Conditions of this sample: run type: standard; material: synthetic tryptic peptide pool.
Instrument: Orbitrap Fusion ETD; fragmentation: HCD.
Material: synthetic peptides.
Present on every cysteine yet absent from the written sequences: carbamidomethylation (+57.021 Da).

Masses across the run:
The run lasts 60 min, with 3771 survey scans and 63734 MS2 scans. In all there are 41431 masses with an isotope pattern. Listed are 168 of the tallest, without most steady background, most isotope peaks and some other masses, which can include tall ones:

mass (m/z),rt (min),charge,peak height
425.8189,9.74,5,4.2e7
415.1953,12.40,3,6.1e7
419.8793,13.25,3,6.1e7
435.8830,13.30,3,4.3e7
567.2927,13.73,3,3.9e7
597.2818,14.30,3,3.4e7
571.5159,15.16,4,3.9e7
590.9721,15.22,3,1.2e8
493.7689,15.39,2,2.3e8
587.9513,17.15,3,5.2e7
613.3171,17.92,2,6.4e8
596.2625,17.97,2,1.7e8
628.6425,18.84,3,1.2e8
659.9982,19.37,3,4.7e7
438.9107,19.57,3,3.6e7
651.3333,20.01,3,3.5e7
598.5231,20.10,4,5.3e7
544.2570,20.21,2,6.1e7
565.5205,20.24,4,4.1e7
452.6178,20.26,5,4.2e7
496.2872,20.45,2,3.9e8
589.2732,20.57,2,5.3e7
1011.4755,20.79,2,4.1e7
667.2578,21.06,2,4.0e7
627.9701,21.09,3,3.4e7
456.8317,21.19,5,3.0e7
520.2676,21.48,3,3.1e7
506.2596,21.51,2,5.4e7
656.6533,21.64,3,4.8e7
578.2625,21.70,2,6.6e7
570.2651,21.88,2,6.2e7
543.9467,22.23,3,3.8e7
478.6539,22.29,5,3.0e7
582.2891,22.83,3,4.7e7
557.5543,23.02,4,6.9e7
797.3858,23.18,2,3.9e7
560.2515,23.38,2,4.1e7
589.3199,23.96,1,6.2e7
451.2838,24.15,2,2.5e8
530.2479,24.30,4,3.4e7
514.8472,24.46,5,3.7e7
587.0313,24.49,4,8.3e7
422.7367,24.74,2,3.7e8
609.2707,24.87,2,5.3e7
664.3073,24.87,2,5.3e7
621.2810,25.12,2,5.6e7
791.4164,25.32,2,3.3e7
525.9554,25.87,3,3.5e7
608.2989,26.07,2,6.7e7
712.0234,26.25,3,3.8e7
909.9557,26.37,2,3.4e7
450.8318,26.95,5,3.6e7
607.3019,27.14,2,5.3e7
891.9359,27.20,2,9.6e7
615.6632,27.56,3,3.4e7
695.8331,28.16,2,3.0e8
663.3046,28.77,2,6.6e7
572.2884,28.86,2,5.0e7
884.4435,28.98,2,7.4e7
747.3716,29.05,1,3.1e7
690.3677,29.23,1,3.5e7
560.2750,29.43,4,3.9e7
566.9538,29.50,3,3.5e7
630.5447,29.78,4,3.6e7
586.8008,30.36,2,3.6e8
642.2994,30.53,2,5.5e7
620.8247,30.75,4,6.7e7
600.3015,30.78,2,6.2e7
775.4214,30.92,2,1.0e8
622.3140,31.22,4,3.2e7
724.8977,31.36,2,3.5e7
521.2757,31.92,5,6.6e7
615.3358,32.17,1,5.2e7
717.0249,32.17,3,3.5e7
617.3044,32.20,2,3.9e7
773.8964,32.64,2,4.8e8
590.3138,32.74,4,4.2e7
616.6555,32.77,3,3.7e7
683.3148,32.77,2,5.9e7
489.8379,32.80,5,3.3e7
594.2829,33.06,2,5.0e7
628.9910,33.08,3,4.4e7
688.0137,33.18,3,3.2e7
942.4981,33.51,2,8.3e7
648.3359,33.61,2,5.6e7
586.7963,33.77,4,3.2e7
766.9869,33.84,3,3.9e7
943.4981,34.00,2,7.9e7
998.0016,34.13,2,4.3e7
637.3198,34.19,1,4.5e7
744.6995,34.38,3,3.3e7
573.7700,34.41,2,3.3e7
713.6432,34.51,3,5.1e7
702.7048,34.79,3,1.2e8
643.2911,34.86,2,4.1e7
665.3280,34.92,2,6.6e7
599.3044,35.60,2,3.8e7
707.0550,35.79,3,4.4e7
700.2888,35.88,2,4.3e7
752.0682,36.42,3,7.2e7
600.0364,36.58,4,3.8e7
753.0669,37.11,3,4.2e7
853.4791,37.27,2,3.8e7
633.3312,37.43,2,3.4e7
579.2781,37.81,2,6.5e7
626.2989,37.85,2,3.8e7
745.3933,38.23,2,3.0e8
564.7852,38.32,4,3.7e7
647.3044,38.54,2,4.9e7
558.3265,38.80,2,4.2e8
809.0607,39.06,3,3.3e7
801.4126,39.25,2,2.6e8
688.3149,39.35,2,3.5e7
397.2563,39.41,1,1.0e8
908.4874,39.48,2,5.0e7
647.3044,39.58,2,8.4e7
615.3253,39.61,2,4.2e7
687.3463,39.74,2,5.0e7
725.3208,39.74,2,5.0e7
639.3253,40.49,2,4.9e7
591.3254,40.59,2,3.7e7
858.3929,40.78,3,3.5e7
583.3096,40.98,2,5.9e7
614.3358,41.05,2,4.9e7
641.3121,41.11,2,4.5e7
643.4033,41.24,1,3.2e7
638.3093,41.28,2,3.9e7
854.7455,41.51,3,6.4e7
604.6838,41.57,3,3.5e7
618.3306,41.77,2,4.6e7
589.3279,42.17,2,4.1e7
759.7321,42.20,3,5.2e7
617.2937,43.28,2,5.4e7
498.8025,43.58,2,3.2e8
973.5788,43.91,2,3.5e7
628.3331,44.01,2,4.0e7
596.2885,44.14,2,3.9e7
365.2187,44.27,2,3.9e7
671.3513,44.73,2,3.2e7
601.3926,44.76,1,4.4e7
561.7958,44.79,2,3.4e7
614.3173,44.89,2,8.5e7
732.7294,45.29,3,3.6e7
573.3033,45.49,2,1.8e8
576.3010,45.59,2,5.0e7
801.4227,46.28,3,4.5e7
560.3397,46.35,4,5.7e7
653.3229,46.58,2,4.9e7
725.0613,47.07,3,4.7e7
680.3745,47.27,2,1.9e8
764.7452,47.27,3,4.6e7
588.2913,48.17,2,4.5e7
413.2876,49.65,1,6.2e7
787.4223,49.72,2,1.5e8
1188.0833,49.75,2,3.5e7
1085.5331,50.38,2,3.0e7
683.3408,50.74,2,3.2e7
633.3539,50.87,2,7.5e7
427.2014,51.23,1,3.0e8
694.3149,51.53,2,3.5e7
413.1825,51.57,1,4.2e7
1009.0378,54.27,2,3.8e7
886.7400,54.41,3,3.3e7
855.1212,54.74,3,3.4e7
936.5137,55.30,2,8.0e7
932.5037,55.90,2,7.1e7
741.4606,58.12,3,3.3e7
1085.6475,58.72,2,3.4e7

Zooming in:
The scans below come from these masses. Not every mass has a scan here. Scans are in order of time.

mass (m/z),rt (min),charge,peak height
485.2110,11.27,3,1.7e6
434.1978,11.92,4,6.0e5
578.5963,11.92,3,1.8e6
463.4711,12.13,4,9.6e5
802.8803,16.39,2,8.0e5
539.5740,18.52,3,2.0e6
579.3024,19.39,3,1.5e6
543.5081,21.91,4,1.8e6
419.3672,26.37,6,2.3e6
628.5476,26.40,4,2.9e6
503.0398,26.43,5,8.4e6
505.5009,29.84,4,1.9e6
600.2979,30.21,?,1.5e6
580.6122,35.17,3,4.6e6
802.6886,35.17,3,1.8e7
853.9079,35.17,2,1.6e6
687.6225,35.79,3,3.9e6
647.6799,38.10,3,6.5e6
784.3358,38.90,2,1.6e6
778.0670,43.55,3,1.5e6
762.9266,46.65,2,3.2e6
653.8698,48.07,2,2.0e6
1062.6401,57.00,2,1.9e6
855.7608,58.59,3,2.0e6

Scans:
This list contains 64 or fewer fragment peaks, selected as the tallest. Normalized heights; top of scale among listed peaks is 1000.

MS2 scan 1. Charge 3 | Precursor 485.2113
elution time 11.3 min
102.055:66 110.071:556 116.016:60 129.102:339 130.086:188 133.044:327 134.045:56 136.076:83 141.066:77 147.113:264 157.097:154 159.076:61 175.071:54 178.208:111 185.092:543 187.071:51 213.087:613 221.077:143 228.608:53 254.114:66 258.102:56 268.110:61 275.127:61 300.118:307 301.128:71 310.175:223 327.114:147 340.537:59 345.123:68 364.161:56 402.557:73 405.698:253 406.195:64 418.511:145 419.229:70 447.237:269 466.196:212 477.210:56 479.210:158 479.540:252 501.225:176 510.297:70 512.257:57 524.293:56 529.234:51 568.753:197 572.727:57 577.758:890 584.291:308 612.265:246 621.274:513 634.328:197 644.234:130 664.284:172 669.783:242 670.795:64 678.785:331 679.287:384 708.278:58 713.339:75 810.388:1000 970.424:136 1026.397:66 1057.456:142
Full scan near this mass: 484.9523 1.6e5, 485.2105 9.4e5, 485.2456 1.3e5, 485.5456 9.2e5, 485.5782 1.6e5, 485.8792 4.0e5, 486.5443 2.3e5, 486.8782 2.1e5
Top hit: PDSPSCPEHHYK
Reliability: 99%
Labelled peaks:
ion	m/z
E immonium	102.055
H immonium	110.071
y1-H2O+	129.102
y1-NH3+	130.086
C(cam) immonium	133.044
C(cam) immonium isotope	134.045
Y immonium	136.076
y1+	147.113
a2+	185.092
b2+	213.087
internal HH	275.127
b3+	300.118
internal HY	301.128
y2+	310.175
internal PSC-H2O	327.114
internal PSC	345.123
internal PEH	364.161
y6++	405.698
y6++ isotope	406.195
y3+	447.237
b5-H2O+	466.196
parent-H2O+++	479.210
parent-NH3+++	479.540
internal PEHH	501.225
y8++	529.234
y9-H2O++	568.753
b10++	572.727
y9++	577.758
y4+	584.291
y10-H2O++	612.265
y10++	621.274
b6+	644.234
internal PEHHY	664.284
y11-H2O++	669.783
y11++	678.785
y11++ isotope	679.287
internal PSCPEH	708.278
y5+	713.339
y6+	810.388
y7+	970.424
y8+	1057.456

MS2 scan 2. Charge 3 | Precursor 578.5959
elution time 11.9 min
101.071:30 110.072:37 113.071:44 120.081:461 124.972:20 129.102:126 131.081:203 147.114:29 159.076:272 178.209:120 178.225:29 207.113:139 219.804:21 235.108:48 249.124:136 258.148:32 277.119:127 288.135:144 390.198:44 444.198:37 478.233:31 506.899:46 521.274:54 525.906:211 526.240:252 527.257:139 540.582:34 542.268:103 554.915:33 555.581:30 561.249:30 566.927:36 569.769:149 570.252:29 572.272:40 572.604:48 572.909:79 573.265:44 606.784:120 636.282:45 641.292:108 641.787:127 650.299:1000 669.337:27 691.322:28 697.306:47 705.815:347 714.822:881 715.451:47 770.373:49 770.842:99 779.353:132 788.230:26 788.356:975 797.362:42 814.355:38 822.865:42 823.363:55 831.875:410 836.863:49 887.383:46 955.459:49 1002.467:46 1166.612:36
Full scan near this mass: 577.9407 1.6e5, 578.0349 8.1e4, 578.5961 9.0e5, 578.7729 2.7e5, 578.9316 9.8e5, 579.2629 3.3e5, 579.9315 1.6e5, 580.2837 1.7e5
Top hit: ASFESEQANKDHNEK
Reliability: 99%
Labelled peaks:
ion	m/z
Q immonium	101.071
H immonium	110.072
F immonium	120.081
y1-H2O+	129.102
a2+	131.081
y1+	147.114
b2+	159.076
internal SF-CO	207.113
internal SF	235.108
internal FE-CO	249.124
y2-H2O+	258.148
internal FE	277.119
b3-H2O+	288.135
y3+	390.198
y8++	478.233
y13+++	525.906
y13+++ isotope	526.240
y4+	527.257
y9++	542.268
y14+++	554.915
y10++	606.784
y11-H2O++	641.292
y11-NH3++	641.787
y11++	650.299
y12-H2O++	705.815
y12++	714.822
y6+	770.373
y13-H2O++	779.353
y13++	788.356
y14-H2O++	822.865
y14-NH3++	823.363
y14++	831.875
y8+	955.459

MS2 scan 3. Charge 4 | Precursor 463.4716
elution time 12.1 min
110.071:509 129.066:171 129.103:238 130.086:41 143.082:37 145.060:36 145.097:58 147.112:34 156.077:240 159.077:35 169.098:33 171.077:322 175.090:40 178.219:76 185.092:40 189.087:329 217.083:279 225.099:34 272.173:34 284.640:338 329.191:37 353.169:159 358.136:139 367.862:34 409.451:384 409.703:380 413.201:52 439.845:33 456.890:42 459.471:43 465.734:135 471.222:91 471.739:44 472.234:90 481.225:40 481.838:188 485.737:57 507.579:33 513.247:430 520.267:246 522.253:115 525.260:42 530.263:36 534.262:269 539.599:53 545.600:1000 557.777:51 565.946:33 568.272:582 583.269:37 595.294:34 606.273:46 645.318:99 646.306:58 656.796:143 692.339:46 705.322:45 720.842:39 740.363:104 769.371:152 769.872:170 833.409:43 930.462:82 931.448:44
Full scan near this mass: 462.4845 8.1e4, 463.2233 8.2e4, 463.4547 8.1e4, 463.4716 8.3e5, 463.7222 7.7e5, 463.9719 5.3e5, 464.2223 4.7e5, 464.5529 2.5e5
Top hit: TDPPKTHMTHHPISDH
Reliability: 99%
Labelled peaks:
ion	m/z
H immonium	110.071
y1+	156.077
a2+	189.087
b2+	217.083
y5++	284.640
y6++	353.169
y3+	358.136
y14++++	409.451
y14++++ isotope	409.703
internal PISD	413.201
y4+	471.222
y13+++	513.247
b5-NH3+	522.253
y14+++	545.600
y5+	568.272
internal PKTHM	595.294
y10++	606.273
y11++	656.796
y6+	705.322
y12++	720.842
y13++	769.371
y13++ isotope	769.872

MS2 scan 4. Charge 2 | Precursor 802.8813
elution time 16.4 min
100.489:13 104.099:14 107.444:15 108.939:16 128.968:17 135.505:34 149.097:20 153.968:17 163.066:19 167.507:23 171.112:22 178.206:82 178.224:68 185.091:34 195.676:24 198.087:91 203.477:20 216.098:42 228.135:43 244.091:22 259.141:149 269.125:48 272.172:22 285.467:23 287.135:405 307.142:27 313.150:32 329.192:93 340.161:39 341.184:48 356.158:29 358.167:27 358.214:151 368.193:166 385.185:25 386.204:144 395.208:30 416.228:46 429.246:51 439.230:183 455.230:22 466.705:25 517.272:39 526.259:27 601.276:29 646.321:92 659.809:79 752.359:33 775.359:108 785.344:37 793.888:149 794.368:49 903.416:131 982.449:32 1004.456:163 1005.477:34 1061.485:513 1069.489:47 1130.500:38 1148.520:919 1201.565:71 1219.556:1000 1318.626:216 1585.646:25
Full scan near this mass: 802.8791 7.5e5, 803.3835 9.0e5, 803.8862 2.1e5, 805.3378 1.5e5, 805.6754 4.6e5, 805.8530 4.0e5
Top hit: GTGAVASGTQEETSGPR
Reliability: 99%
Labelled peaks:
ion	m/z
internal AV	171.112
b3-H2O+	198.087
b3+	216.098
internal GAV	228.135
a4+	259.141
b4-H2O+	269.125
y2+	272.172
b4+	287.135
y3+	329.192
a5+	358.214
b5-H2O+	368.193
b5+	386.204
y4+	416.228
b6-H2O+	439.230
y5+	517.272
b7-H2O+	526.259
y6+	646.321
y13++	659.809
y7+	775.359
parent-NH3++	794.368
y8+	903.416
y9+	1004.456
y10+	1061.485
y11-H2O+	1130.500
y11+	1148.520
y12+	1219.556
y13+	1318.626

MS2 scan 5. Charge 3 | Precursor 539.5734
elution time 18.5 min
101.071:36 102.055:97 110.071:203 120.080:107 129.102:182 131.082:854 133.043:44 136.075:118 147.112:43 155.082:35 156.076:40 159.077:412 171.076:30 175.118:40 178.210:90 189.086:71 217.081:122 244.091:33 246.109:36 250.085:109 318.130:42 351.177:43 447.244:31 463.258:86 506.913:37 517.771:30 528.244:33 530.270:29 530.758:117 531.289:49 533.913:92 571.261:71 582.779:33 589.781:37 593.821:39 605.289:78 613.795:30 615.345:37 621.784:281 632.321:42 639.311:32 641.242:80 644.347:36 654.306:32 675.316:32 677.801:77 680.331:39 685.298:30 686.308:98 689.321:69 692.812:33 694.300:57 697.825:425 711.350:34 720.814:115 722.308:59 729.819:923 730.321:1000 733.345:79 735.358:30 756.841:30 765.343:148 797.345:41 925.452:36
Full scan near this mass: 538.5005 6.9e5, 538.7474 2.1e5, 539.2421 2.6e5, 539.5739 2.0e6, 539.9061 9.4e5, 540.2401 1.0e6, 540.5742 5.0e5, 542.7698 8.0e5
Top hit: SASETSEKRPFM(+15.99)CA
Reliability: 99%
Labelled peaks:
ion	m/z
E immonium	102.055
F immonium	120.080
a2+	131.082
C(cam) immonium	133.043
b2+	159.077
internal TS-H2O	171.076
internal TS	189.086
internal SE	217.081
b3+	246.109
y2+	250.085
internal SET	318.130
y9++	571.261
y10-CH4SO++	589.781
y10++	621.784
y5+	641.242
y11-CH4SO++	654.306
b12-H2O++	675.316
y11-NH3++	677.801
y11++	686.308
y12-CH4SO++	697.825
y12-H2O++	720.814
y12++	729.819
y12++ isotope	730.321
y6-CH4SO+	733.345
y13++	765.343
y6+	797.345
y7+	925.452

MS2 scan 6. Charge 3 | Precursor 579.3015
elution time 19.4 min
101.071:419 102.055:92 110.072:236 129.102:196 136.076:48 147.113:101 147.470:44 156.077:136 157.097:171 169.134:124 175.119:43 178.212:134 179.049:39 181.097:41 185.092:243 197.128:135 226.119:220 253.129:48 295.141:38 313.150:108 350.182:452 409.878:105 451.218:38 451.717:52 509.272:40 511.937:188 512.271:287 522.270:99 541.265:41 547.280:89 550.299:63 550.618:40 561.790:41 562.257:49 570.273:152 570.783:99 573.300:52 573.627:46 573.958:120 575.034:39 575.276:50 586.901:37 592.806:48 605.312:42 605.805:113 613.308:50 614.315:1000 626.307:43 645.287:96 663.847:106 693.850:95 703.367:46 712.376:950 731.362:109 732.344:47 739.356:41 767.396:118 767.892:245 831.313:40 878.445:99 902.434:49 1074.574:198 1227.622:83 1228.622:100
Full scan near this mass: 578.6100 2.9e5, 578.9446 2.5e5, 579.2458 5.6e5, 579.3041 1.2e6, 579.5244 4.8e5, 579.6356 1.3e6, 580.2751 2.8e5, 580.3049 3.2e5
Top hit: SPQPVPSPRPQSQPPH
Reliability: 99%
Labelled peaks:
ion	m/z
Q immonium	101.071
H immonium	110.072
y1+	156.077
a2+	157.097
internal PV-CO	169.134
b2+	185.092
internal PV	197.128
internal PQ	226.119
y2+	253.129
b3-H2O+	295.141
b3+	313.150
y3+	350.182
b5+	509.272
parent-H2O+++	573.300
parent-NH3+++	573.627
y11-H2O++	605.312
y11-NH3++	605.805
y11++	614.315
y12++	663.847
y13-H2O++	703.367
y13++	712.376
y14-H2O++	767.396
y14-NH3++	767.892
y11+	1227.622
y11+ isotope	1228.622

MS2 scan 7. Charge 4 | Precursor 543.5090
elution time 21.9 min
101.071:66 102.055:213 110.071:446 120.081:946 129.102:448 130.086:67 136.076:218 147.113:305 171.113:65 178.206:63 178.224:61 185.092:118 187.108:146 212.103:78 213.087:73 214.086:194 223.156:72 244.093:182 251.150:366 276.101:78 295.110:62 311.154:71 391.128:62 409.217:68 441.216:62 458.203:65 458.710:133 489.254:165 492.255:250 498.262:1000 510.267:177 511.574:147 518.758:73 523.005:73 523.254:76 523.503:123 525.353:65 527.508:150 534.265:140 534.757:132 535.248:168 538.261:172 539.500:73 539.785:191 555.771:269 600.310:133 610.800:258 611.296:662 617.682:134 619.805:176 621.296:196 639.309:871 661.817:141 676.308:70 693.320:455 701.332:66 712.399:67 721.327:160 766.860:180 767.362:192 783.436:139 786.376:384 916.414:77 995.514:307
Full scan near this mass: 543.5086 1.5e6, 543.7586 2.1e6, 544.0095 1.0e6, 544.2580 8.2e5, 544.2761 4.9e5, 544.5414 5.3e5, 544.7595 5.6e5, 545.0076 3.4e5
Top hit: HLTGTEFM(+15.99)QDPDEEHLKK
Reliability: 99%
Labelled peaks:
ion	m/z
Q immonium	101.071
E immonium	102.055
H immonium	110.071
F immonium	120.081
y1-H2O+	129.102
y1-NH3+	130.086
y1+	147.113
internal DP-CO	185.092
internal DP	213.087
a2+	223.156
internal QD	244.093
b2+	251.150
internal M(+15.99)Q	276.101
internal FM(+15.99)	295.110
b6-H2O++	311.154
internal M(+15.99)QD	391.128
b4+	409.217
y7-NH3++	441.216
b8-H2O++	458.203
y8-H2O++	489.254
b5-H2O+	492.255
y8++	498.262
b5+	510.267
y12+++	511.574
y4+	525.353
parent-CH4SO++++	527.508
y9++	555.771
y10-H2O++	610.800
y10-NH3++	611.296
y10++	619.805
b6-H2O+	621.296
b6+	639.309
y11++	693.320
y12++	766.860
y12++ isotope	767.362
y6+	783.436
b7+	786.376
y8+	995.514

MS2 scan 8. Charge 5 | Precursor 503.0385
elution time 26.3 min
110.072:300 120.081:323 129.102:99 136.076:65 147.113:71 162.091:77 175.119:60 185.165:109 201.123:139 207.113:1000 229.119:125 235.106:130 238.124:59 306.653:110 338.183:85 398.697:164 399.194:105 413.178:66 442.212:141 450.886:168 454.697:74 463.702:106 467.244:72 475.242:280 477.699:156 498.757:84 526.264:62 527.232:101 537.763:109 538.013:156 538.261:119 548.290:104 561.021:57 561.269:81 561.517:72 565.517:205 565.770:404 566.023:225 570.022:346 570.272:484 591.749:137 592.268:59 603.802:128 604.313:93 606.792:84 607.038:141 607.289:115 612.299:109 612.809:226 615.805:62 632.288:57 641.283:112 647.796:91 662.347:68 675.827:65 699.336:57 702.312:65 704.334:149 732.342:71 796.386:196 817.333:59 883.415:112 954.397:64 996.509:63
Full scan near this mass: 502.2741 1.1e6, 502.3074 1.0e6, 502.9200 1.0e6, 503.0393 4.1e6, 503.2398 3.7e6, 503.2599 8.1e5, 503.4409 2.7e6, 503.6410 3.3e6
Top hit: SFESVDRDDHVEVLSPSHHYR
Reliability: 99%
Labelled peaks:
ion	m/z
H immonium	110.072
F immonium	120.081
Y immonium	136.076
y1+	175.119
internal LS	201.123
a2+	207.113
internal VE	229.119
b2+	235.106
y3++	238.124
y4++	306.653
y2+	338.183
y6++	398.697
y6++ isotope	399.194
y7++	442.212
y3+	475.242
y8++	498.757
y9++	548.290
y10-H2O++	603.802
y10-H2O++ isotope	604.313
y4+	612.299
y10++	612.809
y11++	662.347
y5+	699.336
y6+	796.386
y7+	883.415
y8+	996.509

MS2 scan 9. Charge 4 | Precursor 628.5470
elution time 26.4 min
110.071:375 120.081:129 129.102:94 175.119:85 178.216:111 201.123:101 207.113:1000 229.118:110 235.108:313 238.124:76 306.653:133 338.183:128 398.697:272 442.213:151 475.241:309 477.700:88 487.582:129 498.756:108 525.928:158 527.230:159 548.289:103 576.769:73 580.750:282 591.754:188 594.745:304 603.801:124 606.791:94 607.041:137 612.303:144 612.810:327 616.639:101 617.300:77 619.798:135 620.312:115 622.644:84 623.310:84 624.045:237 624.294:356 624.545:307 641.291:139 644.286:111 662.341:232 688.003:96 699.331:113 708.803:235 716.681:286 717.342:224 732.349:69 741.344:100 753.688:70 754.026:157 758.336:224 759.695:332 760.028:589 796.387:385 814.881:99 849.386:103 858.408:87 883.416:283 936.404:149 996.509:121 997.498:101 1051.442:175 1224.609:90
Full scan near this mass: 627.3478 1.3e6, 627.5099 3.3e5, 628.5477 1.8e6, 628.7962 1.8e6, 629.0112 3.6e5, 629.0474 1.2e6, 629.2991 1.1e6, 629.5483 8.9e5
The same neutral mass as scan 8, in a different charge state and at about the same time. Recurring here: scan 8's y6++, y7+, y7++, y8+, y8++, y9++, y10++ and y11++.
Top hit: SFESVDRDDHVEVLSPSHHYR
Reliability: 99%
Labelled peaks:
ion	m/z
H immonium	110.071
F immonium	120.081
y1+	175.119
internal LS	201.123
a2+	207.113
internal VE	229.118
b2+	235.108
y3++	238.124
y4++	306.653
y2+	338.183
y6++	398.697
y7++	442.213
y3+	475.241
y12+++	487.582
y8++	498.756
y13+++	525.928
y9++	548.289
b10++	594.745
y10-H2O++	603.801
y20++++	606.791
y20++++ isotope	607.041
y4+	612.303
y10++	612.810
parent-H2O++++	624.045
parent-NH3++++	624.294
parent-NH3++++ isotope	624.545
b11++	644.286
y11++	662.341
y5+	699.331
b12++	708.803
y18+++	716.681
b13++	758.336
y19+++	759.695
y19+++ isotope	760.028
y6+	796.387
b14++	814.881
b15-H2O++	849.386
b15++	858.408
y7+	883.416
b8+	936.404
y8+	996.509
y8+ isotope	997.498
b9+	1051.442
y10+	1224.609

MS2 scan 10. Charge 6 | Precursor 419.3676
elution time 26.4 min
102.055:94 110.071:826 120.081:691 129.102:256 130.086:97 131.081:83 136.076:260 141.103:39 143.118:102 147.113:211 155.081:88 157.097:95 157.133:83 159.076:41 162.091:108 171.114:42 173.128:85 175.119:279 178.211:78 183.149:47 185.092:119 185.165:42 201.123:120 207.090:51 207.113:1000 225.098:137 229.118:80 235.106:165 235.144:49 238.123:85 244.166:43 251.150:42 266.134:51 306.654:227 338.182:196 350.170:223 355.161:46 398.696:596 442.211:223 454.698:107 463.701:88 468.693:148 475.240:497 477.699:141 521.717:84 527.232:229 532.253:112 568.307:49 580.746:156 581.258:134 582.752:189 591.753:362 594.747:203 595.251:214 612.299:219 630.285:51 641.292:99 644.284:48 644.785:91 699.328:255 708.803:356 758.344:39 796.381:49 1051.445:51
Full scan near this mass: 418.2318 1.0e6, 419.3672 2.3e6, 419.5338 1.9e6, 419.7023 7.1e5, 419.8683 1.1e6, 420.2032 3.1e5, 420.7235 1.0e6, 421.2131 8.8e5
The same neutral mass as scan 9, in a different charge state and at about the same time. Recurring here: that scan's y3+, y3++, y4+, y4++, y5+, y6+, y6++ and y7++.
Top hit: SFESVDRDDHVEVLSPSHHYR
Reliability: 99%
Labelled peaks:
ion	m/z
E immonium	102.055
H immonium	110.071
F immonium	120.081
Y immonium	136.076
internal SP-CO	157.097
internal LS-CO	173.128
y1+	175.119
internal SP	185.092
internal LS	201.123
internal SH-H2O	207.090
a2+	207.113
internal SH	225.098
internal VE	229.118
b2+	235.106
y3++	238.123
y6+++	266.134
y4++	306.654
y2+	338.182
y5++	350.170
y6++	398.696
y7++	442.211
y3+	475.240
b10++	594.747
b10++ isotope	595.251
y4+	612.299
b11++	644.284
y5+	699.328
b12++	708.803
b13++	758.344
y6+	796.381
b9+	1051.445

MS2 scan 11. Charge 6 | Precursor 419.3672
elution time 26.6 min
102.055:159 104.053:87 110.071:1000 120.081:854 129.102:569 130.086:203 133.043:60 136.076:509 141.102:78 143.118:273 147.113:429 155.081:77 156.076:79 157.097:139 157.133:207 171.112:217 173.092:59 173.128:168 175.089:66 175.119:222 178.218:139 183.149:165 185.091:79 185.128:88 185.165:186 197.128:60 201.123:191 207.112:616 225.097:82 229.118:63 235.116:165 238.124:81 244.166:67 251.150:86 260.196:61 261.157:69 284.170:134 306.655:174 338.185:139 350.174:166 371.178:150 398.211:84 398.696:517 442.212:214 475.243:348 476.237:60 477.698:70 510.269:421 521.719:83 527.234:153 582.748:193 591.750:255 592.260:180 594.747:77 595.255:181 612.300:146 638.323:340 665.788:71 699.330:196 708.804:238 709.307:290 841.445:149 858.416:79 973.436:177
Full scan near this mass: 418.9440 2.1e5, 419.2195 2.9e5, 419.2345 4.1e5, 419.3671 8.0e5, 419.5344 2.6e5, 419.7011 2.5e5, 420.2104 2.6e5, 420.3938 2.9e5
Same neutral mass as scan 9, in a different charge state and at about the same time. Recurring here: scan 9's y2+, y3+, y3++, y4+, y4++, y5+, y6++ and y7++.
Top hit: SFESVDRDDHVEVLSPSHHYR
Reliability: 99%
Labelled peaks:
ion	m/z
E immonium	102.055
H immonium	110.071
F immonium	120.081
Y immonium	136.076
internal SP-CO	157.097
internal LS-CO	173.128
y1+	175.119
internal SP	185.091
internal LS	201.123
a2+	207.112
internal SH	225.097
internal VE	229.118
y3++	238.124
y4++	306.655
y2+	338.185
y5++	350.174
y6++	398.696
y7++	442.212
y3+	475.243
b10++	594.747
y4+	612.300
y5+	699.330
b12++	708.804
b12++ isotope	709.307

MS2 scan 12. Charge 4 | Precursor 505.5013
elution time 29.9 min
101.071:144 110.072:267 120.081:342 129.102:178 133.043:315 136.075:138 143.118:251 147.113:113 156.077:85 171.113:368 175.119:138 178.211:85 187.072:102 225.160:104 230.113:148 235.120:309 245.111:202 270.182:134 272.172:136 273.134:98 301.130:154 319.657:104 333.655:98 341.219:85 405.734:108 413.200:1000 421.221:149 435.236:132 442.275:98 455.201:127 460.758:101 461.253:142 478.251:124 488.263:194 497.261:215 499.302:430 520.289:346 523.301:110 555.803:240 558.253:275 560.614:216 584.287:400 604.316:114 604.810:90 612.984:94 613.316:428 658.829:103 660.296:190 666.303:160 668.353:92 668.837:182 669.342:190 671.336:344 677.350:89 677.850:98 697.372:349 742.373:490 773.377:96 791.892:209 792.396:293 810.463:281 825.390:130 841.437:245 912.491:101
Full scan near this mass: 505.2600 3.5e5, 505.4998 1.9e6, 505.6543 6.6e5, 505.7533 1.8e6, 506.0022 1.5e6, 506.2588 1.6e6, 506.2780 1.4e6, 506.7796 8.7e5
Top hit: PHLSACQDATQLLSHGQR
Reliability: 99%
Labelled peaks:
ion	m/z
Q immonium	101.071
H immonium	110.072
C(cam) immonium	133.043
y1+	175.119
b2+	235.120
b6++	333.655
y7++	405.734
b4+	435.236
b8++	455.201
y8-H2O++	460.758
y8-NH3++	461.253
b5-H2O+	488.263
y4+	497.261
y9++	520.289
y10++	555.803
y5+	584.287
y11-H2O++	604.316
y11-NH3++	604.810
y11++	613.316
b6+	666.303
y12-H2O++	668.353
y12-NH3++	668.837
y12-NH3++ isotope	669.342
y12++	677.350
y12++ isotope	677.850
y6+	697.372
y7+	810.463

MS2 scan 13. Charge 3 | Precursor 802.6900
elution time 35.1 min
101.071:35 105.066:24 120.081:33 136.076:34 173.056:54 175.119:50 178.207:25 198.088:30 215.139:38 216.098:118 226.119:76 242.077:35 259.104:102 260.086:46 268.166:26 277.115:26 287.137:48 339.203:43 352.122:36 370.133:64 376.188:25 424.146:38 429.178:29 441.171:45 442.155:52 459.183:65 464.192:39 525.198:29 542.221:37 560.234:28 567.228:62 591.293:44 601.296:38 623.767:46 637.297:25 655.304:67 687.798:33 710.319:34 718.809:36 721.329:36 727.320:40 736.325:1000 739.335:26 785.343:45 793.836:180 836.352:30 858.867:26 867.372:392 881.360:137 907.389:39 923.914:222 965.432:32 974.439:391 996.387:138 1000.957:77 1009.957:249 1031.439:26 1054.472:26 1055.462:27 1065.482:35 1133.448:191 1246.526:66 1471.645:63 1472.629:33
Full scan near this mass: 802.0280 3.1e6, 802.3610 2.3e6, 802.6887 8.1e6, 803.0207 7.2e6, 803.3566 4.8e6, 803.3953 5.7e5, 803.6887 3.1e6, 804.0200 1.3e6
Top hit: GDSQATLFDPQLHDGSCICER
Reliability: 99%
Labelled peaks:
ion	m/z
Q immonium	101.071
F immonium	120.081
b2+	173.056
y1+	175.119
internal SQ-H2O	198.088
internal TL	215.139
internal SQ	216.098
internal PQ	226.119
b3-H2O+	242.077
b3+	260.086
y2-NH3+	287.137
internal PQL	339.203
b4-H2O+	370.133
internal LFD	376.188
b5-NH3+	442.155
b5+	459.183
y3+	464.192
b6-H2O+	542.221
b6+	560.234
y9++	567.228
internal PQLHD	591.293
y10++	623.767
b7-H2O+	655.304
y11++	687.798
y12-H2O++	727.320
y12++	736.325
y13++	793.836
y14-NH3++	858.867
y14++	867.372
y7+	881.360
y15++	923.914
y16-H2O++	965.432
y16++	974.439
y8+	996.387
y17-H2O++	1000.957
y17++	1009.957
y18-NH3++	1065.482
y9+	1133.448
y10+	1246.526
y12+	1471.645
y12+ isotope	1472.629

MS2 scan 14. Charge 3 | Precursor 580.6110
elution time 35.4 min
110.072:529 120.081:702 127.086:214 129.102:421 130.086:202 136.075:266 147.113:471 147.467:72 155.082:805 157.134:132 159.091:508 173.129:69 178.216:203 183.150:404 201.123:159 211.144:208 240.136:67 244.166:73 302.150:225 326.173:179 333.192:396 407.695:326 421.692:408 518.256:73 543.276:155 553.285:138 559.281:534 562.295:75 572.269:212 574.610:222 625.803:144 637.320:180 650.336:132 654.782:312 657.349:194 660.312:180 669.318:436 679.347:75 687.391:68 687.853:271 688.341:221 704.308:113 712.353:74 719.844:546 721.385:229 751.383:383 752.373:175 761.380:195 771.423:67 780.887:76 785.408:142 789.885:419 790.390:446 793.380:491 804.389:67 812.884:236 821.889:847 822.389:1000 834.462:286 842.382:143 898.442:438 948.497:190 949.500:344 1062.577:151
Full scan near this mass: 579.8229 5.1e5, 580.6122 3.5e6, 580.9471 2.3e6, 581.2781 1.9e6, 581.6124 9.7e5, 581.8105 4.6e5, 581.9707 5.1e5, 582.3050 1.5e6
Top hit: PGFTSGTGHFTAM(+15.99)VWK
Reliability: 99%
Labelled peaks:
ion	m/z
H immonium	110.072
F immonium	120.081
a2+	127.086
y1-H2O+	129.102
y1-NH3+	130.086
y1+	147.113
b2+	155.082
W immonium	159.091
b3+	302.150
y2+	333.192
b9++	421.692
y8++	518.256
parent-CH4SO+++	559.281
b12-H2O++	572.269
parent-H2O+++	574.610
y11++	625.803
y12-CH4SO++	637.320
y5+	650.336
b13++	654.782
y12-H2O++	660.312
y12++	669.318
y6-CH4SO+	687.391
y13-CH4SO++	687.853
y13++	719.844
y6+	751.383
y14-CH4SO++	761.380
y15-CH4SO++	789.885
y15-CH4SO++ isotope	790.390
y14++	793.380
y15-H2O++	812.884
y15++	821.889
y15++ isotope	822.389
y7-CH4SO+	834.462
b9+	842.382
y7+	898.442

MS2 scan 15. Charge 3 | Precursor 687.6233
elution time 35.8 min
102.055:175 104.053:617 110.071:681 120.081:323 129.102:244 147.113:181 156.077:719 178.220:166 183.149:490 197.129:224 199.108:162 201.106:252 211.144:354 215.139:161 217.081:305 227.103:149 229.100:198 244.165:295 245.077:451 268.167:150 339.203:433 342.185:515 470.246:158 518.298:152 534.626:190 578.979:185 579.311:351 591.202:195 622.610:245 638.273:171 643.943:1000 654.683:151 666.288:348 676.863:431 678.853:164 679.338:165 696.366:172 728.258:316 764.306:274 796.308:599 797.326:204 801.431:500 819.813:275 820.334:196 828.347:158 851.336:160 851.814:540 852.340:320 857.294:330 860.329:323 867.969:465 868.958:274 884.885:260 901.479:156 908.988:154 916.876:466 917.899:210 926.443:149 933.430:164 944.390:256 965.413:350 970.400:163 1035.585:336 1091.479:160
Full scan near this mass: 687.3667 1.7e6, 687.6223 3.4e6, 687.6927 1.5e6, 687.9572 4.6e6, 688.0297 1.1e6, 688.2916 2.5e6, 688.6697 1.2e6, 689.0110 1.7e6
Top hit: MPLQSEEEFIEHCQM(+15.99)H
Reliability: 50%
Alternatives: MPLQSEEEFLEHCQM(+15.99)H [50%]
Labelled peaks for the leading candidate:
ion	m/z
E immonium	102.055
M immonium	104.053
H immonium	110.071
F immonium	120.081
y1+	156.077
a2+	201.106
b2+	229.100
internal PLQ	339.203
b3+	342.185
b4+	470.246
y4+	591.202
y15+++	643.943
parent-CH4SO+++	666.288
y5+	728.258
y12-CH4SO++	764.306
y12++	796.308
b7-H2O+	797.326
y13-CH4SO++	828.347
y13-H2O++	851.336
y13-NH3++	851.814
y6+	857.294
y13++	860.329
y14-CH4SO++	884.885
y14++	916.876
b8+	944.390
y15++	965.413
y7+	970.400
b9+	1091.479

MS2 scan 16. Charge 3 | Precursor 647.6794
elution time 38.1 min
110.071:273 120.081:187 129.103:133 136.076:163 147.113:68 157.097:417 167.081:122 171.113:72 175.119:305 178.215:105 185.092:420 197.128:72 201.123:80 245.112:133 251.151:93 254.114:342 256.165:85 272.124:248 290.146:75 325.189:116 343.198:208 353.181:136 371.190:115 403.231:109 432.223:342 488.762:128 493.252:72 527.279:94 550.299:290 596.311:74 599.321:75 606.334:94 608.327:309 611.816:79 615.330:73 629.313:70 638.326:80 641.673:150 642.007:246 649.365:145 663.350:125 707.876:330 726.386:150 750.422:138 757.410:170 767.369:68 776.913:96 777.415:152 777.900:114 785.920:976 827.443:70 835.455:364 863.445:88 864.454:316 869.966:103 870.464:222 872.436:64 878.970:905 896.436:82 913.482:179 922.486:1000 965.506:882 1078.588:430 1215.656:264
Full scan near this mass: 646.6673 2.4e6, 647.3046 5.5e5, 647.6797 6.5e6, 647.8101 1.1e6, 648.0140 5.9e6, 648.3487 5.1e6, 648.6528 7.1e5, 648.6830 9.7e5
Top hit: PSSVGVAQHLTNTVFIDR
Reliability: 99%
Labelled peaks:
ion	m/z
H immonium	110.071
F immonium	120.081
a2+	157.097
b2-H2O+	167.081
internal VA	171.113
y1+	175.119
b2+	185.092
internal TV	201.123
internal HL	251.151
b3-H2O+	254.114
internal VGV	256.165
b3+	272.124
y2+	290.146
y5++	325.189
a4+	343.198
b4-H2O+	353.181
b4+	371.190
y3+	403.231
b9++	432.223
b10++	488.762
b6+	527.279
y4+	550.299
b12++	596.311
y10-H2O++	599.321
y10++	608.327
y17+++	615.330
b13-NH3++	638.326
parent-H2O+++	641.673
parent-NH3+++	642.007
y5+	649.365
y11-H2O++	663.350
y12++	707.876
y6+	750.422
y13++	757.410
y14-H2O++	776.913
y14-NH3++	777.415
y14++	785.920
y15++	835.455
b9+	863.445
y7+	864.454
y16-H2O++	869.966
y16-NH3++	870.464
y16++	878.970
y17-H2O++	913.482
y17++	922.486
y8+	965.506
y9+	1078.588
y10+	1215.656

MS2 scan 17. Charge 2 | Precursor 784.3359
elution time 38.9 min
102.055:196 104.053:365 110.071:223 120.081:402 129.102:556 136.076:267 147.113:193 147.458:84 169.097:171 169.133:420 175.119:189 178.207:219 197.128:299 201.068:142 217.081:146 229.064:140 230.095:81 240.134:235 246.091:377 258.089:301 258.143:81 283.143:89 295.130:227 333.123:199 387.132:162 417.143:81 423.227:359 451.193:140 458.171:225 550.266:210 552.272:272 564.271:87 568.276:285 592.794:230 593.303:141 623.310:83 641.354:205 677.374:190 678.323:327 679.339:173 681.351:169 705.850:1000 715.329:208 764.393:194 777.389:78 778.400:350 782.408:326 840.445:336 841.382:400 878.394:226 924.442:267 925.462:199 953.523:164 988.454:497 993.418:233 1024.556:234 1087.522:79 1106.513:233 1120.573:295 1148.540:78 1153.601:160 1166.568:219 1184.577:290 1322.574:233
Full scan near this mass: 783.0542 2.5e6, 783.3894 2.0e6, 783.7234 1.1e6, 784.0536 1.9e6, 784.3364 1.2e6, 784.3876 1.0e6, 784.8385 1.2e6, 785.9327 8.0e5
Top hit: MNSELDYYEKFE
Reliability: 99%
Labelled peaks:
ion	m/z
E immonium	102.055
M immonium	104.053
F immonium	120.081
Y immonium	136.076
b2-NH3+	229.064
b2+	246.091
y2+	295.130
b3+	333.123
y3+	423.227
y4+	552.272
internal YEKF	568.276
y5+	715.329
y6+	878.394
y7+	993.418
y8+	1106.513
y10+	1322.574

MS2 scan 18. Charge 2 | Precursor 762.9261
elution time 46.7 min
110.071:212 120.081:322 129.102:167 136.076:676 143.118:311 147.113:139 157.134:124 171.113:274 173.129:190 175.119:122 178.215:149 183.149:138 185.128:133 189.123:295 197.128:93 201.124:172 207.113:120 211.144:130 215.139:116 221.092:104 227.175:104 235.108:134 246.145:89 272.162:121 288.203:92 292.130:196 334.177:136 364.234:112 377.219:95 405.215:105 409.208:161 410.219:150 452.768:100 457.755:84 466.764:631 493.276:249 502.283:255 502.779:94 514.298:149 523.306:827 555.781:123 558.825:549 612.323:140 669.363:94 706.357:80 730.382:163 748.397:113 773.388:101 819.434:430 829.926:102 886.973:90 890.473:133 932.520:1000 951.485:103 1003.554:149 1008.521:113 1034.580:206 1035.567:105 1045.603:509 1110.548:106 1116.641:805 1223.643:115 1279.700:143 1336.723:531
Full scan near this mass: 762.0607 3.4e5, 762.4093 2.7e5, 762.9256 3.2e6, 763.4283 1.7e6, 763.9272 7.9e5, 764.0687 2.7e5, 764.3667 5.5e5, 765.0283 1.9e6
Top hit: LIHEPSAALLAYGIG
Reliability: 99%
Labelled peaks:
ion	m/z
H immonium	110.071
Y immonium	136.076
internal AL-CO	157.134
y2-H2O+	171.113
internal AL	185.128
y2+	189.123
internal AY-CO	207.113
internal YG	221.092
b2+	227.175
internal AY	235.108
y3+	246.145
internal AYG	292.130
internal YGI	334.177
b3+	364.234
internal LAYG	405.215
y4+	409.208
b8++	410.219
b9-H2O++	457.755
b9++	466.764
b4+	493.276
b10-H2O++	514.298
b10++	523.306
b11++	558.825
b7-H2O+	730.382
b7+	748.397
b8+	819.434
b9+	932.520
b10+	1045.603
b11+	1116.641
b12+	1279.700
b13+	1336.723

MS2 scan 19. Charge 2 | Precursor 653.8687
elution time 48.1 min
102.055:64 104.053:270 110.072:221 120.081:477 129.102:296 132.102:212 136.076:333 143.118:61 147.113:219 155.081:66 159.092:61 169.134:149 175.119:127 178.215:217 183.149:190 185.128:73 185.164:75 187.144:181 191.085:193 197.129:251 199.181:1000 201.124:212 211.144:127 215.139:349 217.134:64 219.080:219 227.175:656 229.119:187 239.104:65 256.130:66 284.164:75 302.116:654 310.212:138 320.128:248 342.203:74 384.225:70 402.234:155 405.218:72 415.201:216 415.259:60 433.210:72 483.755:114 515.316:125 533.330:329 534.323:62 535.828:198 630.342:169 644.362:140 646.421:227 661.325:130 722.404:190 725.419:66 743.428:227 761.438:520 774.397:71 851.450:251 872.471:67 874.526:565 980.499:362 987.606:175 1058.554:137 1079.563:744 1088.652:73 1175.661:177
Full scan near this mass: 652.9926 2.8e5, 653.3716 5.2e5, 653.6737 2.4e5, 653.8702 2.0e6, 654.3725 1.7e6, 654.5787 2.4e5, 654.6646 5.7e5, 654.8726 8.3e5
Top hit: MSTLLDIKSSVL
Reliability: 99%
Labelled peaks:
ion	m/z
M immonium	104.053
y1+	132.102
a2+	191.085
b2+	219.080
b3-H2O+	302.116
b3+	320.128
internal LLD	342.203
internal KSSV	402.234
a4+	405.218
b4-H2O+	415.201
internal STLL	415.259
b4+	433.210
y5-H2O+	515.316
y5+	533.330
y10-H2O++	535.828
y6+	646.421
b6+	661.325
y7-H2O+	743.428
y7+	761.438
b7+	774.397
y8+	874.526
y9+	987.606
b10-H2O+	1058.554
y10+	1088.652
b11+	1175.661

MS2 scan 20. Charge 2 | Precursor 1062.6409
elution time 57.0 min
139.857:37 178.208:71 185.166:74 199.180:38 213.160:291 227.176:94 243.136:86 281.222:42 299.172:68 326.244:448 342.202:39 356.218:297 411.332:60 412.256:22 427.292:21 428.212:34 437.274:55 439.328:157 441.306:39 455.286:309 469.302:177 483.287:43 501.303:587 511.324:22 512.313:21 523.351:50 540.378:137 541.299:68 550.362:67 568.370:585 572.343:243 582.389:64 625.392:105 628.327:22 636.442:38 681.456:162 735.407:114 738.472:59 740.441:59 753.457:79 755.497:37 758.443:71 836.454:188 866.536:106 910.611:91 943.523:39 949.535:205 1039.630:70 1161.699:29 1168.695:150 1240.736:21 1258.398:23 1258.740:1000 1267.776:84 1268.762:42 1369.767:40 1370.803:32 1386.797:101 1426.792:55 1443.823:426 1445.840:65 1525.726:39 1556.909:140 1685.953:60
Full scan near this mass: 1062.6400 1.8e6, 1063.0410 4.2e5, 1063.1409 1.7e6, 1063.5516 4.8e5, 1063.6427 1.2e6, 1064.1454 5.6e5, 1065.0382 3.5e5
Top hit: LVILEIGQKPVILTYAPGTV
Reliability: 85%
Labelled peaks:
ion	m/z
a2+	185.166
internal IL-CO	199.180
b2+	213.160
internal IL	227.176
internal LE	243.136
internal IGQ	299.172
b3+	326.244
internal ILE	356.218
a4+	411.332
internal VILT	427.292
internal EIGQ	428.212
b4+	439.328
internal VILE	455.286
internal ILEI	469.302
a5+	540.378
b5-H2O+	550.362
b5+	568.370
b6+	681.456
b7+	738.472
b8+	866.536
y12-H2O+	1240.736
y12+	1258.740
y13-NH3+	1369.767
y13+	1386.797
y14-NH3+	1426.792
y14+	1443.823
y15+	1556.909
y16+	1685.953

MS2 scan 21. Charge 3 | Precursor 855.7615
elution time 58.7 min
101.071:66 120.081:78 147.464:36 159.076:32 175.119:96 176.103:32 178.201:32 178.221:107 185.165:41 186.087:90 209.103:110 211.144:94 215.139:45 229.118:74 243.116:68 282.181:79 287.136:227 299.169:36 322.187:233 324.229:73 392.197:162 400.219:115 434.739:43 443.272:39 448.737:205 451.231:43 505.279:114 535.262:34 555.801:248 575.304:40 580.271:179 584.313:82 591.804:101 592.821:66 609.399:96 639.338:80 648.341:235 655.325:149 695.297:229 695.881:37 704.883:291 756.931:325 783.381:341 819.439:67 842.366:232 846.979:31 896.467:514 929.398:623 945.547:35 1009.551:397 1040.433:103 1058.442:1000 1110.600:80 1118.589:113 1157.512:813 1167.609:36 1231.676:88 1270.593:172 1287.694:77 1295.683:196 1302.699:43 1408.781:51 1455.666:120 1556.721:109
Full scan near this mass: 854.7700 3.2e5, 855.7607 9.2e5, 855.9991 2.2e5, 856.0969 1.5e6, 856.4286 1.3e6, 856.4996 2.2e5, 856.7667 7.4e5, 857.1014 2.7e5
Top hit: AHLSM(+15.99)VQIITGQLVESFDEEFR
Reliability: 99%
Labelled peaks:
ion	m/z
Q immonium	101.071
F immonium	120.081
internal TG	159.076
y1+	175.119
internal GQ	186.087
b2+	209.103
internal IT	215.139
internal VE	229.118
internal TGQ	287.136
internal GQL	299.169
b3+	322.187
b7++	392.197
internal ITGQ	400.219
b8++	448.737
y3+	451.231
b9++	505.279
b10++	555.801
b11-H2O++	575.304
y4+	580.271
b11++	584.313
b12-H2O++	639.338
b12++	648.341
b6+	655.325
y5+	695.297
b13-H2O++	695.881
b13++	704.883
b7+	783.381
y6+	842.366
b8+	896.467
y7+	929.398
b9-CH4SO+	945.547
b9+	1009.551
y8-H2O+	1040.433
y8+	1058.442
b10+	1110.600
y9+	1157.512
b11+	1167.609
b12-CH4SO+	1231.676
y10+	1270.593
b12+	1295.683
y12+	1455.666
y13+	1556.721

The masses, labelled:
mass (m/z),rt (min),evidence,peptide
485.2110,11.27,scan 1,PDSPSCPEHHYK
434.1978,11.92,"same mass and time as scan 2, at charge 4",ASFESEQANKDHNEK
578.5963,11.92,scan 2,ASFESEQANKDHNEK
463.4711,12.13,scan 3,TDPPKTHMTHHPISDH
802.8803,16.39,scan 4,GTGAVASGTQEETSGPR
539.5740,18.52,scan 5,SASETSEKRPFM(+15.99)CA
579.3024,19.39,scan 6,SPQPVPSPRPQSQPPH
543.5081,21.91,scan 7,HLTGTEFM(+15.99)QDPDEEHLKK
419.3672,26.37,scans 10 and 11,SFESVDRDDHVEVLSPSHHYR
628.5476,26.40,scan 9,SFESVDRDDHVEVLSPSHHYR
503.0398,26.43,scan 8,SFESVDRDDHVEVLSPSHHYR
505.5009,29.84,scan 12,PHLSACQDATQLLSHGQR
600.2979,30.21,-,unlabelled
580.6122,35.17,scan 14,PGFTSGTGHFTAM(+15.99)VWK
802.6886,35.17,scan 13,GDSQATLFDPQLHDGSCICER
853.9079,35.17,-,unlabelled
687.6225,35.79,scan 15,MPLQSEEEFIEHCQM(+15.99)H (I or L uncertain)
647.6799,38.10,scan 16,PSSVGVAQHLTNTVFIDR
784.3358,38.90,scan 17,MNSELDYYEKFE
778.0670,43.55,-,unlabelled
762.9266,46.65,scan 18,LIHEPSAALLAYGIG
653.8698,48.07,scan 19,MSTLLDIKSSVL
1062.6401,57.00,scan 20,LVILEIGQKPVILTYAPGTV
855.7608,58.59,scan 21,AHLSM(+15.99)VQIITGQLVESFDEEFR